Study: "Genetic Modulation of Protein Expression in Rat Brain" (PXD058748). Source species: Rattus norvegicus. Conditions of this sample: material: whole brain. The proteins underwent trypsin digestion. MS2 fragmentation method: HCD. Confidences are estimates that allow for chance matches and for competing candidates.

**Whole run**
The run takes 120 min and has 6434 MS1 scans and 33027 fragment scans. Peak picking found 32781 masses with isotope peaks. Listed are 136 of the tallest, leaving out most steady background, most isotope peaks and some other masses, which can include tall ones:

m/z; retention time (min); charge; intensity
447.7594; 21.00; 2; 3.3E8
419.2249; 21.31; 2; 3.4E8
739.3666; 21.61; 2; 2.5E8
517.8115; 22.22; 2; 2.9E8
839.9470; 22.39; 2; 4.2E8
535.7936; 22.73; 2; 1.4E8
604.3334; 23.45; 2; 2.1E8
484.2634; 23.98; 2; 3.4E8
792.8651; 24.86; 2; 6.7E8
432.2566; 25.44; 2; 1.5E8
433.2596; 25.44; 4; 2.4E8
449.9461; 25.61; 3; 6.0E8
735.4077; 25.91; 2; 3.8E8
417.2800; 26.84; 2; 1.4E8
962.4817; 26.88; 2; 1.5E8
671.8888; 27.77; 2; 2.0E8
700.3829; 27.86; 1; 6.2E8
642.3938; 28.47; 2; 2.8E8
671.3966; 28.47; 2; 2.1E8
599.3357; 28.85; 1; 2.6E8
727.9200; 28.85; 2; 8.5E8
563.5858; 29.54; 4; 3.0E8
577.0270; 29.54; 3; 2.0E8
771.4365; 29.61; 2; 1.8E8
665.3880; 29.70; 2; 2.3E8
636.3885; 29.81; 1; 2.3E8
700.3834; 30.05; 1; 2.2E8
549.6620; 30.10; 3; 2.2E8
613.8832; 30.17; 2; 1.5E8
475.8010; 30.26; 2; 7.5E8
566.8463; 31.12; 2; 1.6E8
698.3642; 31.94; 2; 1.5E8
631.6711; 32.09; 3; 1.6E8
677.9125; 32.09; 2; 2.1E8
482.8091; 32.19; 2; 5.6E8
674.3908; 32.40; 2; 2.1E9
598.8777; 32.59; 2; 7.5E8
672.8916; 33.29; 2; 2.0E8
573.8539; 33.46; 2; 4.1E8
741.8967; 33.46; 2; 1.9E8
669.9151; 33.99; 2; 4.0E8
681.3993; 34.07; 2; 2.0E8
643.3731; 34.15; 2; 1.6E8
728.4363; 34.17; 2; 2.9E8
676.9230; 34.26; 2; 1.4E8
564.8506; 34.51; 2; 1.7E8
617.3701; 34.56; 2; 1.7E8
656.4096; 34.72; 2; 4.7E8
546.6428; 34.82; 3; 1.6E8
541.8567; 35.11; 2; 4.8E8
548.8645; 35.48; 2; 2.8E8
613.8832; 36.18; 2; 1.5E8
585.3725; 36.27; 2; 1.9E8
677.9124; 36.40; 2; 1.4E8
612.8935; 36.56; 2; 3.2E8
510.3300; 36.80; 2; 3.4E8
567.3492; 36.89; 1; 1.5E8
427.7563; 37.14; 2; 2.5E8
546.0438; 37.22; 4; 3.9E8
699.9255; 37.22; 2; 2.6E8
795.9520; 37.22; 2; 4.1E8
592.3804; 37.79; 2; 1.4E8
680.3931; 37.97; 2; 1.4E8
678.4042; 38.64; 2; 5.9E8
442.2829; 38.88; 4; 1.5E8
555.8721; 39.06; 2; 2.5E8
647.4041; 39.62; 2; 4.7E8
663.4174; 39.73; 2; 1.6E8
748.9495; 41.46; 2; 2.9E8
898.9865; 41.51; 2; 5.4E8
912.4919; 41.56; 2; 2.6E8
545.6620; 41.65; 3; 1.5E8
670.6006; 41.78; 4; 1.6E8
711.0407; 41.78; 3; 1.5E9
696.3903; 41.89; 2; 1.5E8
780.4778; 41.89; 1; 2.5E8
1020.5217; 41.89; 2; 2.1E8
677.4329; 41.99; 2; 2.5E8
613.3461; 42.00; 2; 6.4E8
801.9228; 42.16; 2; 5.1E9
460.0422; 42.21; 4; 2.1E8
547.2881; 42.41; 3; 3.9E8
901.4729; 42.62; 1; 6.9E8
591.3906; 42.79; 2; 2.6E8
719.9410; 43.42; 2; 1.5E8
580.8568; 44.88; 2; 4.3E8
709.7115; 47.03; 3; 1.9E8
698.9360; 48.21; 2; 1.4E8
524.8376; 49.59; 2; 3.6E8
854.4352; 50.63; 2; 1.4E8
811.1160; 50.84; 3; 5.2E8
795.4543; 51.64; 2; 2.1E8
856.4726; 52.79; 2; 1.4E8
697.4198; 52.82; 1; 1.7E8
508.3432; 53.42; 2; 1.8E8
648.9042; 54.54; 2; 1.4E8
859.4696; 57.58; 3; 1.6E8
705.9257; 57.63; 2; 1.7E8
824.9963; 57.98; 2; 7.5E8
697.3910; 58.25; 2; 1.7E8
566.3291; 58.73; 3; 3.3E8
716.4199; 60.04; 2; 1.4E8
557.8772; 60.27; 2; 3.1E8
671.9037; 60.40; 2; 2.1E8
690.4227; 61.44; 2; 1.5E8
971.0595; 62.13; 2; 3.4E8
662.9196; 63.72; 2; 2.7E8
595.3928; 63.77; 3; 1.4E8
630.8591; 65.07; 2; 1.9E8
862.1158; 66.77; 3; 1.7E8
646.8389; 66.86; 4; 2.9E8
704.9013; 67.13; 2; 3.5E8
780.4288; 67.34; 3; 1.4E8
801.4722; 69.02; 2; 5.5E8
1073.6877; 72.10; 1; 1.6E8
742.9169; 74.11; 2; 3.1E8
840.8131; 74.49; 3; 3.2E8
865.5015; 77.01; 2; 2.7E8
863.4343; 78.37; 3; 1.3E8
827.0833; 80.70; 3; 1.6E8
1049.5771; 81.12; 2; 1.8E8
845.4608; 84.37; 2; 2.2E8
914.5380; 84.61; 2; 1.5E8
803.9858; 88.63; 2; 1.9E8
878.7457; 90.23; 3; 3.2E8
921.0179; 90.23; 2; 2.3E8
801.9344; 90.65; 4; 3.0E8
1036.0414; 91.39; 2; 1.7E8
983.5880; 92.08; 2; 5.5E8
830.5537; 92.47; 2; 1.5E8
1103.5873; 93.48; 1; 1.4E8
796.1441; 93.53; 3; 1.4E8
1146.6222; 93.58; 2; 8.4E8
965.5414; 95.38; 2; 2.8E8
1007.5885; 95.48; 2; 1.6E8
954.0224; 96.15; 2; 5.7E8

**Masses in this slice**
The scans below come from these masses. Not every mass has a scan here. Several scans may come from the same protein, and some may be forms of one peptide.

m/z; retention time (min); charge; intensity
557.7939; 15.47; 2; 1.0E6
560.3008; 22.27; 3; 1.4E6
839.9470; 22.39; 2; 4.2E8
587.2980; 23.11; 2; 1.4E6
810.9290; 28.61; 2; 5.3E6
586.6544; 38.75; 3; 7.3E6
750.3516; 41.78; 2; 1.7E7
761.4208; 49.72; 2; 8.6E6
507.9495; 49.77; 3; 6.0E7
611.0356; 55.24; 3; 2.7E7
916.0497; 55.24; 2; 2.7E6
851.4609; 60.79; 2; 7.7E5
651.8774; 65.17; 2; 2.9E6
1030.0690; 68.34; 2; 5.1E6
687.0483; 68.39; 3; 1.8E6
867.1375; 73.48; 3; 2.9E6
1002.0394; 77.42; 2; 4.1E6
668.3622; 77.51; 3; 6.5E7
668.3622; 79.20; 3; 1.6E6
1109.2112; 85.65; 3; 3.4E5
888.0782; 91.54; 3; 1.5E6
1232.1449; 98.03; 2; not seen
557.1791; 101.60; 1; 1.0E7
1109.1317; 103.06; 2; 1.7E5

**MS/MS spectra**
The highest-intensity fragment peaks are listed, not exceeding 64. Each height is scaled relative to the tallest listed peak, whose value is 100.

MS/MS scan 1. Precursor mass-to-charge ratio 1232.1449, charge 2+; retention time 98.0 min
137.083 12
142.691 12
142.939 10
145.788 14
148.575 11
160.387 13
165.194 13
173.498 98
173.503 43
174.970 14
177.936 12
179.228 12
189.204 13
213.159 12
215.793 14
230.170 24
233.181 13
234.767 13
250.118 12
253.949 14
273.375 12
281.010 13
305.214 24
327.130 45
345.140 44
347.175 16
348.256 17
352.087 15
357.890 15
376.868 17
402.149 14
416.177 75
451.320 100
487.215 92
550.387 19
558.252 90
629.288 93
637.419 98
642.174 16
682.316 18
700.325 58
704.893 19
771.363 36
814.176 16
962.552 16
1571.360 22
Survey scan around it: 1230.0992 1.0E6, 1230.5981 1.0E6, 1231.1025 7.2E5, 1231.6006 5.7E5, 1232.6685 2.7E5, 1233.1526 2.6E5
Best match: (ac)-GSSAAAAAAAAAAAADSAQWLSVK(tmtpro) (prob. 90%)
Assigned peaks: 451.320 y1 | 637.419 y3 | 629.288 b8 | 487.215 b6 | 558.252 b7 | 416.177 b5 | 700.325 b9 | 327.130 b4-H2O | 345.140 b4 | 771.363 b10 | 305.214 tag ion | 550.387 y2 | 682.316 b9-H2O

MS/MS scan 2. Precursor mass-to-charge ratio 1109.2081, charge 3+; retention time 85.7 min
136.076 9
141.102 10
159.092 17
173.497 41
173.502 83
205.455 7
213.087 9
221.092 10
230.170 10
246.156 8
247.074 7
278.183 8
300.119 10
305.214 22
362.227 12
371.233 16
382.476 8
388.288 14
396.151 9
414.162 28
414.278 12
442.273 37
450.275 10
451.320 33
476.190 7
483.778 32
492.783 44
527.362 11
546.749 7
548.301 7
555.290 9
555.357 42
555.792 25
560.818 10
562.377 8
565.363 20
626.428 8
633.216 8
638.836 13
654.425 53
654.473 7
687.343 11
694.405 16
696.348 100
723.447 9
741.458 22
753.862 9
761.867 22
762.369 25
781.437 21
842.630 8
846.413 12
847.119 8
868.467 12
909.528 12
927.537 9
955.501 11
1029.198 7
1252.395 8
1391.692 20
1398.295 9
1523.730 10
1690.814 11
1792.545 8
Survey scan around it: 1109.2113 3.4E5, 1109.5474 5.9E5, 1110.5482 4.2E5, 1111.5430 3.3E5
Best match: (tmtpro)-HIVSWGYEDMLPAPDSNPGSSSENK(tmtpro) (prob. 90%)
Assigned peaks: 696.348 b9++ | 654.425 b3 | 492.783 b6++ | 555.357 b2 | 442.273 b1 | 451.320 y1 | 483.778 b6-H2O++ | 414.162 int. PDSN | 762.369 b10++ isotope | 741.458 b4 | 761.867 b10++ | 305.214 tag ion | 781.437 y4 | 565.363 y2 | 1391.692 b9 | 159.092 imm. W | 694.405 y3 | 371.233 b4++ | 638.836 b8++ | 414.278 a1 | 868.467 y5 | 362.227 b4-H2O++ | 909.528 b5-H2O | 687.343 b9-H2O++ | 527.362 a2 | 955.501 y6 | 1690.814 y14 | 300.119 int. PDS | 221.092 int. GY | 213.087 int. PD | 927.537 b5 | 555.290 y8++ | 136.076 imm. Y | 723.447 b4-H2O | 626.428 a3 | 278.183 b2++ | 247.074 int. DM

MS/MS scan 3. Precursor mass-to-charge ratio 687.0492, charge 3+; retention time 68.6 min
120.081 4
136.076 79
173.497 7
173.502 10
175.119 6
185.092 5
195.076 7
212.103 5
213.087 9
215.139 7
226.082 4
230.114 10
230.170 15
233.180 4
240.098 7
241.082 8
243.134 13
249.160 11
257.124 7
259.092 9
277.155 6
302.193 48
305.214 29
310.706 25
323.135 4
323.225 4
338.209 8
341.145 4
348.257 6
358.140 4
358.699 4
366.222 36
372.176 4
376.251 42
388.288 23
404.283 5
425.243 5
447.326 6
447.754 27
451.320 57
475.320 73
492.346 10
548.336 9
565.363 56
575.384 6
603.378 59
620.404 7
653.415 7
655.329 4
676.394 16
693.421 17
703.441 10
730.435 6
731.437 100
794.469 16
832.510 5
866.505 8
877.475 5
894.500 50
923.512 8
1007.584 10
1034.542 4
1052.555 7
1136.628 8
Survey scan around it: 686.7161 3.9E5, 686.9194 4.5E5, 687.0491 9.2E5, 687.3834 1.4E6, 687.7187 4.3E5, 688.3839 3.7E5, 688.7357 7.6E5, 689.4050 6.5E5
Best match: (tmtpro)-AVQQYLEETQNK(tmtpro) (prob. 99%)
Assigned peaks: 731.437 b4 | 136.076 imm. Y | 475.320 b2 | 603.378 b3 | 451.320 y1 | 565.363 y2 | 894.500 b5 | 376.251 b1 | 305.214 tag ion | 693.421 y3 | 794.469 y4 | 676.394 y3-NH3 | 243.134 int. LE | 249.160 int. YL-CO | 230.114 int. TQ | 703.441 a4 | 1007.584 b6 | 548.336 y2-NH3 | 259.092 int. EE | 866.505 a5 | 923.512 y5 | 1136.628 b7 | 241.082 int. EE-H2O | 1052.555 y6 | 215.139 int. LE-CO | 257.124 int. QQ | 277.155 int. YL | 575.384 a3 | 348.257 a1 | 447.326 a2 | 877.475 b5-NH3 | 212.103 int. TQ-H2O | 1034.542 y6-H2O | 372.176 int. LEE

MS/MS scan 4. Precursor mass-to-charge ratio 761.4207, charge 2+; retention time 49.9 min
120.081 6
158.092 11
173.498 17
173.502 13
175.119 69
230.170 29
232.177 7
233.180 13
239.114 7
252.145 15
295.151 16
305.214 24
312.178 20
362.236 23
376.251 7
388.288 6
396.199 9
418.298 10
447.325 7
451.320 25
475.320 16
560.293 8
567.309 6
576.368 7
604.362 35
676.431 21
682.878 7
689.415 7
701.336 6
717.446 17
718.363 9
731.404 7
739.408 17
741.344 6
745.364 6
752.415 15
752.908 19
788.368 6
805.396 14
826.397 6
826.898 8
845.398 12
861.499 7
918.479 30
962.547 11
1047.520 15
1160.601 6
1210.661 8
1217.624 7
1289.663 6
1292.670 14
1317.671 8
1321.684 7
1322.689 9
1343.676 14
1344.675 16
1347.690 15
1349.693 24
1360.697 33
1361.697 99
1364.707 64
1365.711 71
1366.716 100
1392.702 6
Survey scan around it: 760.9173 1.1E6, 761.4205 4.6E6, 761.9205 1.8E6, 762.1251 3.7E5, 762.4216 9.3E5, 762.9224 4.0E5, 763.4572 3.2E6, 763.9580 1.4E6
Best match: (tmtpro)-GLEISGTFTHR (prob. 99%)
Assigned peaks: 175.119 y1 | 604.362 b3 | 918.479 y8 | 305.214 tag ion | 362.236 b1 | 312.178 y2 | 752.908 prec-NH3++ | 717.446 b4 | 475.320 b2 | 295.151 y2-NH3 | 1047.520 y9 | 752.415 prec-H2O++ | 805.396 y7 | 158.092 y1-NH3 | 962.547 b7 | 718.363 y6 | 396.199 y3-NH3 | 1210.661 b9 | 560.293 y4 | 576.368 a3 | 861.499 b6 | 447.325 a2 | 788.368 y7-NH3 | 701.336 y6-NH3 | 120.081 imm. F | 1160.601 y10

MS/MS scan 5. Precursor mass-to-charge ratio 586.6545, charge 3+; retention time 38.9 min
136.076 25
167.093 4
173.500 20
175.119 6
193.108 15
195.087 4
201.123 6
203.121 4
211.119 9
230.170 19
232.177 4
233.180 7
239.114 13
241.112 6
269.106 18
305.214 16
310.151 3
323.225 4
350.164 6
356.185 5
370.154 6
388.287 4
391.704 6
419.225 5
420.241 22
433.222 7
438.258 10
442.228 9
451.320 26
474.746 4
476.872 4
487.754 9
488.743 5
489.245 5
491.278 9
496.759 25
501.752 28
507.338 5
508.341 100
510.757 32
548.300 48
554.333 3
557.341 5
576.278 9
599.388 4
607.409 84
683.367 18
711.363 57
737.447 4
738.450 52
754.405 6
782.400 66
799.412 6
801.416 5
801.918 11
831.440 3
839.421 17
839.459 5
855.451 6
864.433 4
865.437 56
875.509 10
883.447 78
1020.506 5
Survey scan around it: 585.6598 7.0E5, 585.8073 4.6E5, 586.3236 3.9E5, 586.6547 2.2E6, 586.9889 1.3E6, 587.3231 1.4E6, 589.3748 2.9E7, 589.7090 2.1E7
Best match: (tmtpro)-DAGYATHMVGK(tmtpro) (prob. 99%)
Assigned peaks: 508.341 y2 | 607.409 y3 | 883.447 b6 | 782.400 b5 | 711.363 b4 | 865.437 b6-H2O | 738.450 y4 | 548.300 b3 | 510.757 b7++ | 501.752 b7-H2O++ | 451.320 y1 | 136.076 imm. Y | 420.241 b1 | 269.106 int. HM | 683.367 a4 | 305.214 tag ion | 239.114 int. TH | 438.258 y5++ | 875.509 y5 | 211.119 int. TH-CO | 576.278 b8++ | 491.278 b2 | 754.405 a5 | 855.451 a6 | 370.154 int. THM | 241.112 int. HM-CO | 1020.506 b7 | 310.151 int. ATH

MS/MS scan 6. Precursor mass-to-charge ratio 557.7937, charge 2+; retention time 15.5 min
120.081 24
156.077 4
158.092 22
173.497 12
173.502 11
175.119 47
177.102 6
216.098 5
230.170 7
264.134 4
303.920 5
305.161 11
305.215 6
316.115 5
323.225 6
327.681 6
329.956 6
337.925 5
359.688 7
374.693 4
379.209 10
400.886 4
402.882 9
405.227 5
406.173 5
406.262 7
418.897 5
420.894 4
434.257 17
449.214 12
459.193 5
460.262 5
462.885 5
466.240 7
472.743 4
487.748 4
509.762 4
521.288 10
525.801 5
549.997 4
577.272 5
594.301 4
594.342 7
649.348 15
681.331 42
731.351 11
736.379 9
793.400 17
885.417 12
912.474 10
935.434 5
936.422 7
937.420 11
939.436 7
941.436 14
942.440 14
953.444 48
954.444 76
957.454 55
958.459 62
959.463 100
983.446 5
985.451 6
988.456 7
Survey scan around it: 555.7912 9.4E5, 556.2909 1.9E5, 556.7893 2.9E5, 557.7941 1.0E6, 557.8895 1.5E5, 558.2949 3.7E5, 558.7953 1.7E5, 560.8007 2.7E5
Best match: (tmtpro)-ESQSGFR (prob. 99%)
Assigned peaks: 175.119 y1 | 681.331 y6 | 120.081 imm. F | 158.092 y1-NH3 | 434.257 b1 | 793.400 b5 | 649.348 b3 | 449.214 y4-NH3 | 305.161 y2-NH3 | 379.209 y3 | 521.288 b2 | 736.379 b4 | 406.262 a1 | 466.240 y4 | 305.215 tag ion | 577.272 y5-NH3 | 594.301 y5

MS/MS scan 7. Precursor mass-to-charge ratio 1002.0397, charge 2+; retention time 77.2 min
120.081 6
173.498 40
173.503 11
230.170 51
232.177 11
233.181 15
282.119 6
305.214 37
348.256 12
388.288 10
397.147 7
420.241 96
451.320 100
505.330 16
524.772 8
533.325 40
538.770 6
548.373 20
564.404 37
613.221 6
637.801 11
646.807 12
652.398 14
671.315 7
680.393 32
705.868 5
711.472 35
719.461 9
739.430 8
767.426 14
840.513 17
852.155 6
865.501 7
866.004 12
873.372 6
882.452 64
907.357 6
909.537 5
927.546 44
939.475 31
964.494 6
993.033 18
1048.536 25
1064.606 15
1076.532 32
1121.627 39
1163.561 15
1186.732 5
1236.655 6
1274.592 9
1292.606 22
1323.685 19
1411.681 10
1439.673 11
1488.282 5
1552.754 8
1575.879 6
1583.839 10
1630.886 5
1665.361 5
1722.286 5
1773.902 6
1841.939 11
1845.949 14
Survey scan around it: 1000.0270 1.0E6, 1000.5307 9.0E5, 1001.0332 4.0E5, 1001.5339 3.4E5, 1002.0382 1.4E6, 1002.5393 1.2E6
Best match: (tmtpro)-DLFSDGHSEFLK(tmtpro) (prob. 99%)
Assigned peaks: 451.320 y1 | 420.241 b1 | 882.452 b5 | 927.546 y5 | 533.325 b2 | 1121.627 y7 | 564.404 y2 | 305.214 tag ion | 711.472 y3 | 1076.532 b7 | 680.393 b3 | 939.475 b6 | 1048.536 a7 | 1292.606 b9 | 1323.685 y9 | 993.033 prec-H2O++ | 840.513 y4 | 505.330 a2 | 1064.606 y6 | 1163.561 b8 | 767.426 b4 | 652.398 a3 | 646.807 b9++ | 1439.673 b10 | 637.801 b9-H2O++ | 1583.839 y11 | 1411.681 a10 | 1274.592 b9-H2O | 739.430 a4 | 1552.754 b11 | 397.147 int. SDGH | 538.770 b7++ | 120.081 imm. F | 1236.655 y8 | 282.119 int. GHS | 909.537 y5-H2O

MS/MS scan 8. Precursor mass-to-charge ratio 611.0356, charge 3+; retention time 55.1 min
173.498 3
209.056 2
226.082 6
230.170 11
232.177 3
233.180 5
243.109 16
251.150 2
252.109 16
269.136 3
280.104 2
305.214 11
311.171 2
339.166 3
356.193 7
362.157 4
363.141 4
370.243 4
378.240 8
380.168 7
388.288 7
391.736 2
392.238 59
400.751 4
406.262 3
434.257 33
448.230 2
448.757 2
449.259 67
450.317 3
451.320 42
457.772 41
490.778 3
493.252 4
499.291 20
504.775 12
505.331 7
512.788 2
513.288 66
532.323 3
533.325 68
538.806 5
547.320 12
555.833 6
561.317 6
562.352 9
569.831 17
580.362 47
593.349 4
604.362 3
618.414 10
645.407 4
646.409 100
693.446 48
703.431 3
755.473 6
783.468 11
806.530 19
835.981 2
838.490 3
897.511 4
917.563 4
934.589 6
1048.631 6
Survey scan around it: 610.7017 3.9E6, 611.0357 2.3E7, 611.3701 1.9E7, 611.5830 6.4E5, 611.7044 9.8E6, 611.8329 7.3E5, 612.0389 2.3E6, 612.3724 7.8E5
Best match: (tmtpro)-EVIHNQLLEK(tmtpro) (prob. 99%)
Assigned peaks: 646.409 b3 | 533.325 b2 | 449.259 b5++ | 513.288 b6++ | 392.238 b4++ | 693.446 y3 | 580.362 y2 | 451.320 y1 | 434.257 b1 | 806.530 y4 | 569.831 b7++ | 252.109 int. HN | 243.109 int. NQ | 504.775 b6-NH3++ | 783.468 b4 | 305.214 tag ion | 618.414 a3 | 562.352 y2-H2O | 356.193 int. NQL | 380.168 int. HNQ | 505.331 a2 | 561.317 b7-NH3++ | 934.589 y5 | 755.473 a4 | 1048.631 y6 | 897.511 b5 | 493.252 int. IHNQ | 917.563 y5-NH3 | 593.349 y7++ | 406.262 a1 | 251.150 int. IH

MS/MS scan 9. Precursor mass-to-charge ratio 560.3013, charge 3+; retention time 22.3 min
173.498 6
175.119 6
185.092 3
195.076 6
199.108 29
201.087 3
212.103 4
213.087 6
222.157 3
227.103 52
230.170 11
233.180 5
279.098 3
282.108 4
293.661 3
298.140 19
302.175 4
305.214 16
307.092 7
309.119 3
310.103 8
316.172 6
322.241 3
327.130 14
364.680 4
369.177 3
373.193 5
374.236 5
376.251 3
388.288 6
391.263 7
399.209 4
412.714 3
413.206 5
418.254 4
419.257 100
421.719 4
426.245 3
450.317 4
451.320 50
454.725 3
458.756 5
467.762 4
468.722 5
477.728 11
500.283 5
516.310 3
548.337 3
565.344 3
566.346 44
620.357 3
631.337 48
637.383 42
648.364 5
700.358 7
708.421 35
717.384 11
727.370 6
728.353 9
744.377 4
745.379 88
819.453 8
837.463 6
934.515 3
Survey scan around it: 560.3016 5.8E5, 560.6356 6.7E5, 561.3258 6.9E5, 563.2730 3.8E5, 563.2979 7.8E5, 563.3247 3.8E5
Best match: (tmtpro)-NPDNPEAADK(tmtpro) (prob. 99%)
Assigned peaks: 419.257 b1 | 745.379 b4 | 227.103 int. PE | 451.320 y1 | 631.337 b3 | 566.346 y2 | 637.383 y3 | 708.421 y4 | 199.108 int. PE-CO | 298.140 int. PEA | 305.214 tag ion | 327.130 int. PDN | 717.384 a4 | 728.353 b4-NH3 | 819.453 y5-H2O | 391.263 a1 | 213.087 int. PD | 727.370 b4-H2O | 837.463 y5 | 458.756 y6-H2O++ | 467.762 y6++ | 212.103 int. NP | 369.177 int. PEAA | 516.310 b2 | 201.087 int. EA | 934.515 y6 | 620.357 y3-NH3 | 185.092 int. PD-CO | 548.337 y2-H2O

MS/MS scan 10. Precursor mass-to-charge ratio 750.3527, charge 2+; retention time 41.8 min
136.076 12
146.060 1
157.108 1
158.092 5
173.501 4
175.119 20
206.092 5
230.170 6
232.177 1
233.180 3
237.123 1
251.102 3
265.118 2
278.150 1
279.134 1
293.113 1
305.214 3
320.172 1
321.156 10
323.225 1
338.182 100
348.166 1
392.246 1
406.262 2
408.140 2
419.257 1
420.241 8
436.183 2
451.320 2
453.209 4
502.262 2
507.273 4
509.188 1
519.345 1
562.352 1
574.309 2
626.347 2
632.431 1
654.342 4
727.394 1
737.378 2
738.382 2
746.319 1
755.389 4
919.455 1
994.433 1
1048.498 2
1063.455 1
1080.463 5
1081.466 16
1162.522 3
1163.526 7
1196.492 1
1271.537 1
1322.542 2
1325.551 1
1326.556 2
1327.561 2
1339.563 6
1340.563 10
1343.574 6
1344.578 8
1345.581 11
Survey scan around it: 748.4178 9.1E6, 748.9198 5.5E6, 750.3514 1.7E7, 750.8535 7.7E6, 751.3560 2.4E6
Best match: (tmtpro)-DSFTYEDYR (prob. 99%)
Assigned peaks: 338.182 y2 | 175.119 y1 | 136.076 imm. Y | 321.156 y2-NH3 | 420.241 b1 | 158.092 y1-NH3 | 1080.463 y8 | 453.209 y3 | 755.389 b4 | 654.342 b3 | 507.273 b2 | 305.214 tag ion | 1162.522 b7 | 265.118 int. TY | 626.347 a3 | 436.183 y3-NH3 | 737.378 b4-H2O | 408.140 int. YED | 392.246 a1 | 237.123 int. TY-CO | 293.113 int. YE | 157.108 y1-H2O | 320.172 y2-H2O | 727.394 a4 | 509.188 int. TYED

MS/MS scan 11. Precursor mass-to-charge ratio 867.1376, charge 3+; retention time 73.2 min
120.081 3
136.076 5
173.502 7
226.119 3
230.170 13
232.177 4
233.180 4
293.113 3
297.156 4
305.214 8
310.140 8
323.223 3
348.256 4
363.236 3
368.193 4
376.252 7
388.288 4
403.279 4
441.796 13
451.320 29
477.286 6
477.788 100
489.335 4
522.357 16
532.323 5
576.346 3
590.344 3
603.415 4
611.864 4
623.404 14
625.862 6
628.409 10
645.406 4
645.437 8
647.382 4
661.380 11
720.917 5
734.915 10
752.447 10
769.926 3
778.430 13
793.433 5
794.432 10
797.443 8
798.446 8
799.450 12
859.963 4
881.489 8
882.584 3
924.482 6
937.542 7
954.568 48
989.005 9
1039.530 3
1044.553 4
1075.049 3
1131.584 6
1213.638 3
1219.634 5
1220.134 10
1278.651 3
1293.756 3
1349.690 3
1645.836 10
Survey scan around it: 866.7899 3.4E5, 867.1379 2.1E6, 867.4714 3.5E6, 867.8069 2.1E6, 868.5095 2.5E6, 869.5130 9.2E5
Best match: (tmtpro)-ALRPPDPQAAFSYEETAK(tmtpro) (prob. 99%)
Assigned peaks: 477.788 b6++ | 954.568 b6 | 451.320 y1 | 522.357 y2 | 623.404 y3 | 778.430 b12++ | 661.380 b10++ | 1645.836 y12 | 734.915 b11++ | 752.447 y4 | 628.409 b3-NH3 | 989.005 b15++ | 310.140 int. PPD | 645.437 b3 | 881.489 y5 | 305.214 tag ion | 376.252 b1 | 937.542 b6-NH3 | 1131.584 y7 | 625.862 b9++ | 924.482 b14++ | 136.076 imm. Y | 368.193 int. PQAA | 297.156 int. PQA | 1044.553 y6 | 348.256 a1 | 859.963 b13++ | 489.335 b2 | 226.119 int. PQ | 363.236 b4-NH3++ | 323.223 b3++ | 293.113 int. YE | 1075.049 b17++ | 1278.651 y8 | 120.081 imm. F | 590.344 b8++ | 1039.530 b16++ | 1349.690 y9

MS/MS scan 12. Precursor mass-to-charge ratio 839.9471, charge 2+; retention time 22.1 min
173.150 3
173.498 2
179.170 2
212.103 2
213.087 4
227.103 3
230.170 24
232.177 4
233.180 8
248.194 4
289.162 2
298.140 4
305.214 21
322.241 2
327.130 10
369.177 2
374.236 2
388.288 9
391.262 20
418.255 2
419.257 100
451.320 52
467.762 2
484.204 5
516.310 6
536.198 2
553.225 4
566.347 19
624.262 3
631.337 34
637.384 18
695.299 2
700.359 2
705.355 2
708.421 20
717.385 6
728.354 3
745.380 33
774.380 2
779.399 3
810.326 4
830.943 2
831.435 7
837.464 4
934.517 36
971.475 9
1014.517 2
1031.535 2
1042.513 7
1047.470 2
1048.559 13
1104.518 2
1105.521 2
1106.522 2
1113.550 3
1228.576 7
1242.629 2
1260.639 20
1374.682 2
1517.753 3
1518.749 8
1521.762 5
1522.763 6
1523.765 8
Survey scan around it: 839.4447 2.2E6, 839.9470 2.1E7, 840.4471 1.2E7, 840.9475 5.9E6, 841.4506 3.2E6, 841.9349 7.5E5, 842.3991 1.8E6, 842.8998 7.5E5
The same neutral mass as scan 9, in a different charge state and at about the same time. Recurring here: that scan's b4, y1, y2, y3, y4, y5, y6 and y6++.
Best match: (tmtpro)-NPDNPEAADK(tmtpro) (prob. 99%)
Assigned peaks: 419.257 b1 | 451.320 y1 | 934.517 y6 | 631.337 b3 | 745.380 b4 | 305.214 tag ion | 391.262 a1 | 708.421 y4 | 1260.639 y9 | 566.347 y2 | 637.384 y3 | 1048.559 y7 | 327.130 int. PDN | 971.475 b6 | 831.435 prec-NH3++ | 1228.576 b9 | 1042.513 b7 | 717.385 a4 | 516.310 b2 | 484.204 int. PEAAD | 837.464 y5 | 298.140 int. PEA | 553.225 int. PDNPE | 213.087 int. PD | 1113.550 b8 | 624.262 int. PDNPEA | 227.103 int. PE | 728.354 b4-NH3 | 467.762 y6++ | 830.943 prec-H2O++ | 212.103 int. NP | 1014.517 a7 | 369.177 int. PEAA | 1031.535 y7-NH3 | 1242.629 y9-H2O

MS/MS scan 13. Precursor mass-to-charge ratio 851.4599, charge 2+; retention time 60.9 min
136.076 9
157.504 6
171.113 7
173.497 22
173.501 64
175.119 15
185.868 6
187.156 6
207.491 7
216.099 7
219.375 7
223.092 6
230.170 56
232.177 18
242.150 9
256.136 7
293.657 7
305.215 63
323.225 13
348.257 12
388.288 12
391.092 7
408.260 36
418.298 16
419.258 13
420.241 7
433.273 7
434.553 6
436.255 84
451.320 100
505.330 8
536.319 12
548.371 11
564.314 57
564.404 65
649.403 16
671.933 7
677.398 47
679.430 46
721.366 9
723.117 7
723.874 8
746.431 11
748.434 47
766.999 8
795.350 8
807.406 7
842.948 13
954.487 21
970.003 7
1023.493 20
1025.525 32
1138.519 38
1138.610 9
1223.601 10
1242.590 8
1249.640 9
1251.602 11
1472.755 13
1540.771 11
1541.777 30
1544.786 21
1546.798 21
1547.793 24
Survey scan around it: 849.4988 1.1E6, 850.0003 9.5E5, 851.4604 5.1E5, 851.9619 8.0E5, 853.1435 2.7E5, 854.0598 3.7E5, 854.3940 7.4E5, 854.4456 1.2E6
Best match: (tmtpro)-MQLAC(cam)DDLK(tmtpro) (prob. 99%)
Assigned peaks: 451.320 y1 | 436.255 b1 | 564.404 y2 | 305.215 tag ion | 564.314 b2 | 677.398 b3 | 748.434 b4 | 679.430 y3 | 1138.519 b7 | 408.260 a1 | 1025.525 y6 | 954.487 y5 | 1023.493 b6 | 649.403 a3 | 842.948 prec-NH3++ | 536.319 a2 | 1251.602 b8 | 1223.601 a8 | 1138.610 y7 | 1249.640 y8-NH3 | 242.150 int. QL | 391.092 int. C(cam)DD

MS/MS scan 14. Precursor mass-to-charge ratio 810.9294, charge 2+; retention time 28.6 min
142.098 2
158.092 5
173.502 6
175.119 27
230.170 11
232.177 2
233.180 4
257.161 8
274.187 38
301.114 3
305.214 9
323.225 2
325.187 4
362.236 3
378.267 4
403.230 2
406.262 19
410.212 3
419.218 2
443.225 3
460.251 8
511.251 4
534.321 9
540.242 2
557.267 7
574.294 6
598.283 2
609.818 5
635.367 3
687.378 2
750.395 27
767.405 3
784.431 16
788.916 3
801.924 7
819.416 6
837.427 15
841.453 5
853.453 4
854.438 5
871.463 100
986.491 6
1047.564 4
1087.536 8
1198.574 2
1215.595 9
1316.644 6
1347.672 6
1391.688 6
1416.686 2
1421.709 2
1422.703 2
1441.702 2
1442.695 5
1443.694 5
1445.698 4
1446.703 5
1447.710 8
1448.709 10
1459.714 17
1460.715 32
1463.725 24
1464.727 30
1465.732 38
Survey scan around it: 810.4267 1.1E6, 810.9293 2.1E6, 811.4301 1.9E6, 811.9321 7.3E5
Best match: (tmtpro)-TQTDSPLNGEVR (prob. 99%)
Assigned peaks: 871.463 y8 | 274.187 y2 | 175.119 y1 | 750.395 b4 | 406.262 b1 | 784.431 y7 | 837.427 b5 | 305.214 tag ion | 1215.595 y11 | 534.321 b2 | 460.251 y4 | 1087.536 y10 | 257.161 y2-NH3 | 557.267 y5-NH3 | 801.924 prec-H2O++ | 574.294 y5 | 1347.672 b10 | 819.416 b5-H2O | 986.491 y9 | 854.438 y8-NH3 | 158.092 y1-NH3 | 325.187 int. PLN | 378.267 a1 | 853.453 y8-H2O | 1047.564 b7 | 511.251 int. PLNGE | 635.367 b3 | 301.114 int. NGE | 767.405 y7-NH3 | 443.225 y4-NH3 | 1198.574 y11-NH3 | 687.378 y6 | 403.230 y3

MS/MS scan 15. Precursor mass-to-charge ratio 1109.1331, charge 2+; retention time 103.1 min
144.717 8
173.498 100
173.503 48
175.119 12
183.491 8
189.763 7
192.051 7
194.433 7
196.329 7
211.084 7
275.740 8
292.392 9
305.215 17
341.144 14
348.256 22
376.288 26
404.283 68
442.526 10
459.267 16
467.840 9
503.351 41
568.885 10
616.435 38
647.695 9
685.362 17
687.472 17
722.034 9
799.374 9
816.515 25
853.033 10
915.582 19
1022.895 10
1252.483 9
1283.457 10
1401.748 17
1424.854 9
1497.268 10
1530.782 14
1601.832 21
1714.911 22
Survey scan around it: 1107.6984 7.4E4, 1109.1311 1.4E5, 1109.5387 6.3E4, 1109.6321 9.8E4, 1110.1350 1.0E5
Best match: (tmtpro)-VVLAEVIQAFSAPENAVR (prob. 99%)
Assigned peaks: 404.283 b1 | 503.351 b2 | 616.435 b3 | 376.288 a1 | 816.515 b5 | 1714.911 y16 | 1601.832 y15 | 915.582 b6 | 1401.748 y13 | 685.362 y6 | 305.215 tag ion | 687.472 b4 | 459.267 y4 | 1530.782 y14 | 341.144 int. PEN | 175.119 y1

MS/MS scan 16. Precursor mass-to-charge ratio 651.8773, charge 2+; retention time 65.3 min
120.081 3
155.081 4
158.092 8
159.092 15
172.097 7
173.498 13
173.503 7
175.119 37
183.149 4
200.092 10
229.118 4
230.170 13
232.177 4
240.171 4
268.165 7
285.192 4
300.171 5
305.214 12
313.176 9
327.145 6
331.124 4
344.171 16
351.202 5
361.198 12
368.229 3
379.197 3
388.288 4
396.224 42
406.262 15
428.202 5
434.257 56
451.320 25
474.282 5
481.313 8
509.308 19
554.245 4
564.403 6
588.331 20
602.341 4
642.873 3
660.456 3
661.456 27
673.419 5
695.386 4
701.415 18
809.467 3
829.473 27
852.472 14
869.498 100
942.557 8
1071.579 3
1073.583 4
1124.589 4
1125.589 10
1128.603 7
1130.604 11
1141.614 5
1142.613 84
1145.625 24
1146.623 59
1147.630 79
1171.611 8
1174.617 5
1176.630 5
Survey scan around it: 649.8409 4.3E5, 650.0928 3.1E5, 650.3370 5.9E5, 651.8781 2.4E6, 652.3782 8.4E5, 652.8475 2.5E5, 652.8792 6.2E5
Best match: (tmtpro)-EPGLQIWR (prob. 99%)
Assigned peaks: 869.498 y7 | 434.257 b1 | 396.224 int. PGLQ | 175.119 y1 | 829.473 b5 | 588.331 b3 | 509.308 int. PGLQI | 701.415 b4 | 344.171 y2-NH3 | 159.092 imm. W | 406.262 a1 | 852.472 y7-NH3 | 361.198 y2 | 305.214 tag ion | 158.092 y1-NH3 | 942.557 b6 | 268.165 int. PGL | 673.419 a4 | 474.282 y3 | 695.386 int. PGLQIW | 602.341 y4 | 642.873 prec-H2O++

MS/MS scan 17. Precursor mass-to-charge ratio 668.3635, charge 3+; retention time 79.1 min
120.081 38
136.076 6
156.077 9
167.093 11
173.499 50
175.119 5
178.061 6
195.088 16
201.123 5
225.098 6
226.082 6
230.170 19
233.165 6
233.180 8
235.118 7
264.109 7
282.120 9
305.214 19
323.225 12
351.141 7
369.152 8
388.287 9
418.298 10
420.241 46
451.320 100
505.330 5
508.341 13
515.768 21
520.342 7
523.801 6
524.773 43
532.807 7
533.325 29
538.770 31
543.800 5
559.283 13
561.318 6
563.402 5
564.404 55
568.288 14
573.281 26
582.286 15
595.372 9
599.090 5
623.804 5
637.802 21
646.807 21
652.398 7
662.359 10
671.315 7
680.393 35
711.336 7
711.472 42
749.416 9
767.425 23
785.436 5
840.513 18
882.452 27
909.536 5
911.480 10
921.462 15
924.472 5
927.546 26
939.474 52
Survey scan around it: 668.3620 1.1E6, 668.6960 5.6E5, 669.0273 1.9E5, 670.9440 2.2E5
Same neutral mass as scan 7, in a different charge state, but 2 min later. The peaks in common include that scan's b6, b7++, b9++, y1, y2, y3, y4 and y5.
Best match: (tmtpro)-DLFSDGHSEFLK(tmtpro) (prob. 99%)
Assigned peaks: 451.320 y1 | 564.404 y2 | 939.474 b6 | 420.241 b1 | 711.472 y3 | 120.081 imm. F | 680.393 b3 | 538.770 b7++ | 533.325 b2 | 882.452 b5 | 573.281 b8-H2O++ | 927.546 y5 | 767.425 b4 | 637.802 b9-H2O++ | 646.807 b9++ | 305.214 tag ion | 840.513 y4 | 195.088 int. GH | 921.462 b6-H2O | 582.286 b8++ | 167.093 int. GH-CO | 911.480 a6 | 282.120 int. GHS | 749.416 b4-H2O | 652.398 a3 | 532.807 y6++ | 711.336 b10-H2O++ | 264.109 int. GHS-H2O | 523.801 y6-H2O++ | 561.318 y7++ | 225.098 int. HS | 909.536 y5-H2O | 505.330 a2

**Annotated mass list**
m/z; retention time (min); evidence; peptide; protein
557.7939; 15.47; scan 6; (tmtpro)-ESQSGFR; Hectd4
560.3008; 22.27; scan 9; (tmtpro)-NPDNPEAADK(tmtpro); Dnajc5
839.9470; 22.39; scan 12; (tmtpro)-NPDNPEAADK(tmtpro); Dnajc5
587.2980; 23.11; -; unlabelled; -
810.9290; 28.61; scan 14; (tmtpro)-TQTDSPLNGEVR; Vcam1
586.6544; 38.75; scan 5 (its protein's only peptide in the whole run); (tmtpro)-DAGYATHMVGK(tmtpro); Arsb (rests on one peptide)
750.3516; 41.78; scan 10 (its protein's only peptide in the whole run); (tmtpro)-DSFTYEDYR; Setd3 (rests on one peptide)
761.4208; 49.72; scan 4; (tmtpro)-GLEISGTFTHR; Ap2b1
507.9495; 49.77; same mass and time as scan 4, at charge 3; (tmtpro)-GLEISGTFTHR; Ap2b1
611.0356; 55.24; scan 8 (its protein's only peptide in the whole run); (tmtpro)-EVIHNQLLEK(tmtpro); Pfdn1 (rests on one peptide)
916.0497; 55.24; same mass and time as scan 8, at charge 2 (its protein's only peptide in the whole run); (tmtpro)-EVIHNQLLEK(tmtpro); Pfdn1 (rests on one peptide)
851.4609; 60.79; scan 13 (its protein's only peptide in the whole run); (tmtpro)-MQLAC(cam)DDLK(tmtpro); Ttc39c (rests on one peptide)
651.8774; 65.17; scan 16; (tmtpro)-EPGLQIWR; Gsn
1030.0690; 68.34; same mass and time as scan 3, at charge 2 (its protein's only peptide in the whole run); (tmtpro)-AVQQYLEETQNK(tmtpro); Akap7 (rests on one peptide)
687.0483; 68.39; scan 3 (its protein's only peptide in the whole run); (tmtpro)-AVQQYLEETQNK(tmtpro); Akap7 (rests on one peptide)
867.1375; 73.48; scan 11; (tmtpro)-ALRPPDPQAAFSYEETAK(tmtpro); Plxnb1
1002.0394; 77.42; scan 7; (tmtpro)-DLFSDGHSEFLK(tmtpro); Pdia3
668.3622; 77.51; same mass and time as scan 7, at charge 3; (tmtpro)-DLFSDGHSEFLK(tmtpro); Pdia3
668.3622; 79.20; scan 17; (tmtpro)-DLFSDGHSEFLK(tmtpro); Pdia3
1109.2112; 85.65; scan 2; (tmtpro)-HIVSWGYEDMLPAPDSNPGSSSENK(tmtpro); Hectd4
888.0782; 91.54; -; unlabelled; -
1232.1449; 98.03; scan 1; (ac)-GSSAAAAAAAAAAAADSAQWLSVK(tmtpro); Hectd4
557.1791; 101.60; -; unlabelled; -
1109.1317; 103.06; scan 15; (tmtpro)-VVLAEVIQAFSAPENAVR; Grcc10

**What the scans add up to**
- Scans 1, 2 and 6: 3 peptides of HECT domain E3 ubiquitin protein ligase 4 (Hectd4, A0A8I5ZZM0). These scans cover residues 85-108, 365-389 and 3110-3116 of its 4506 residues.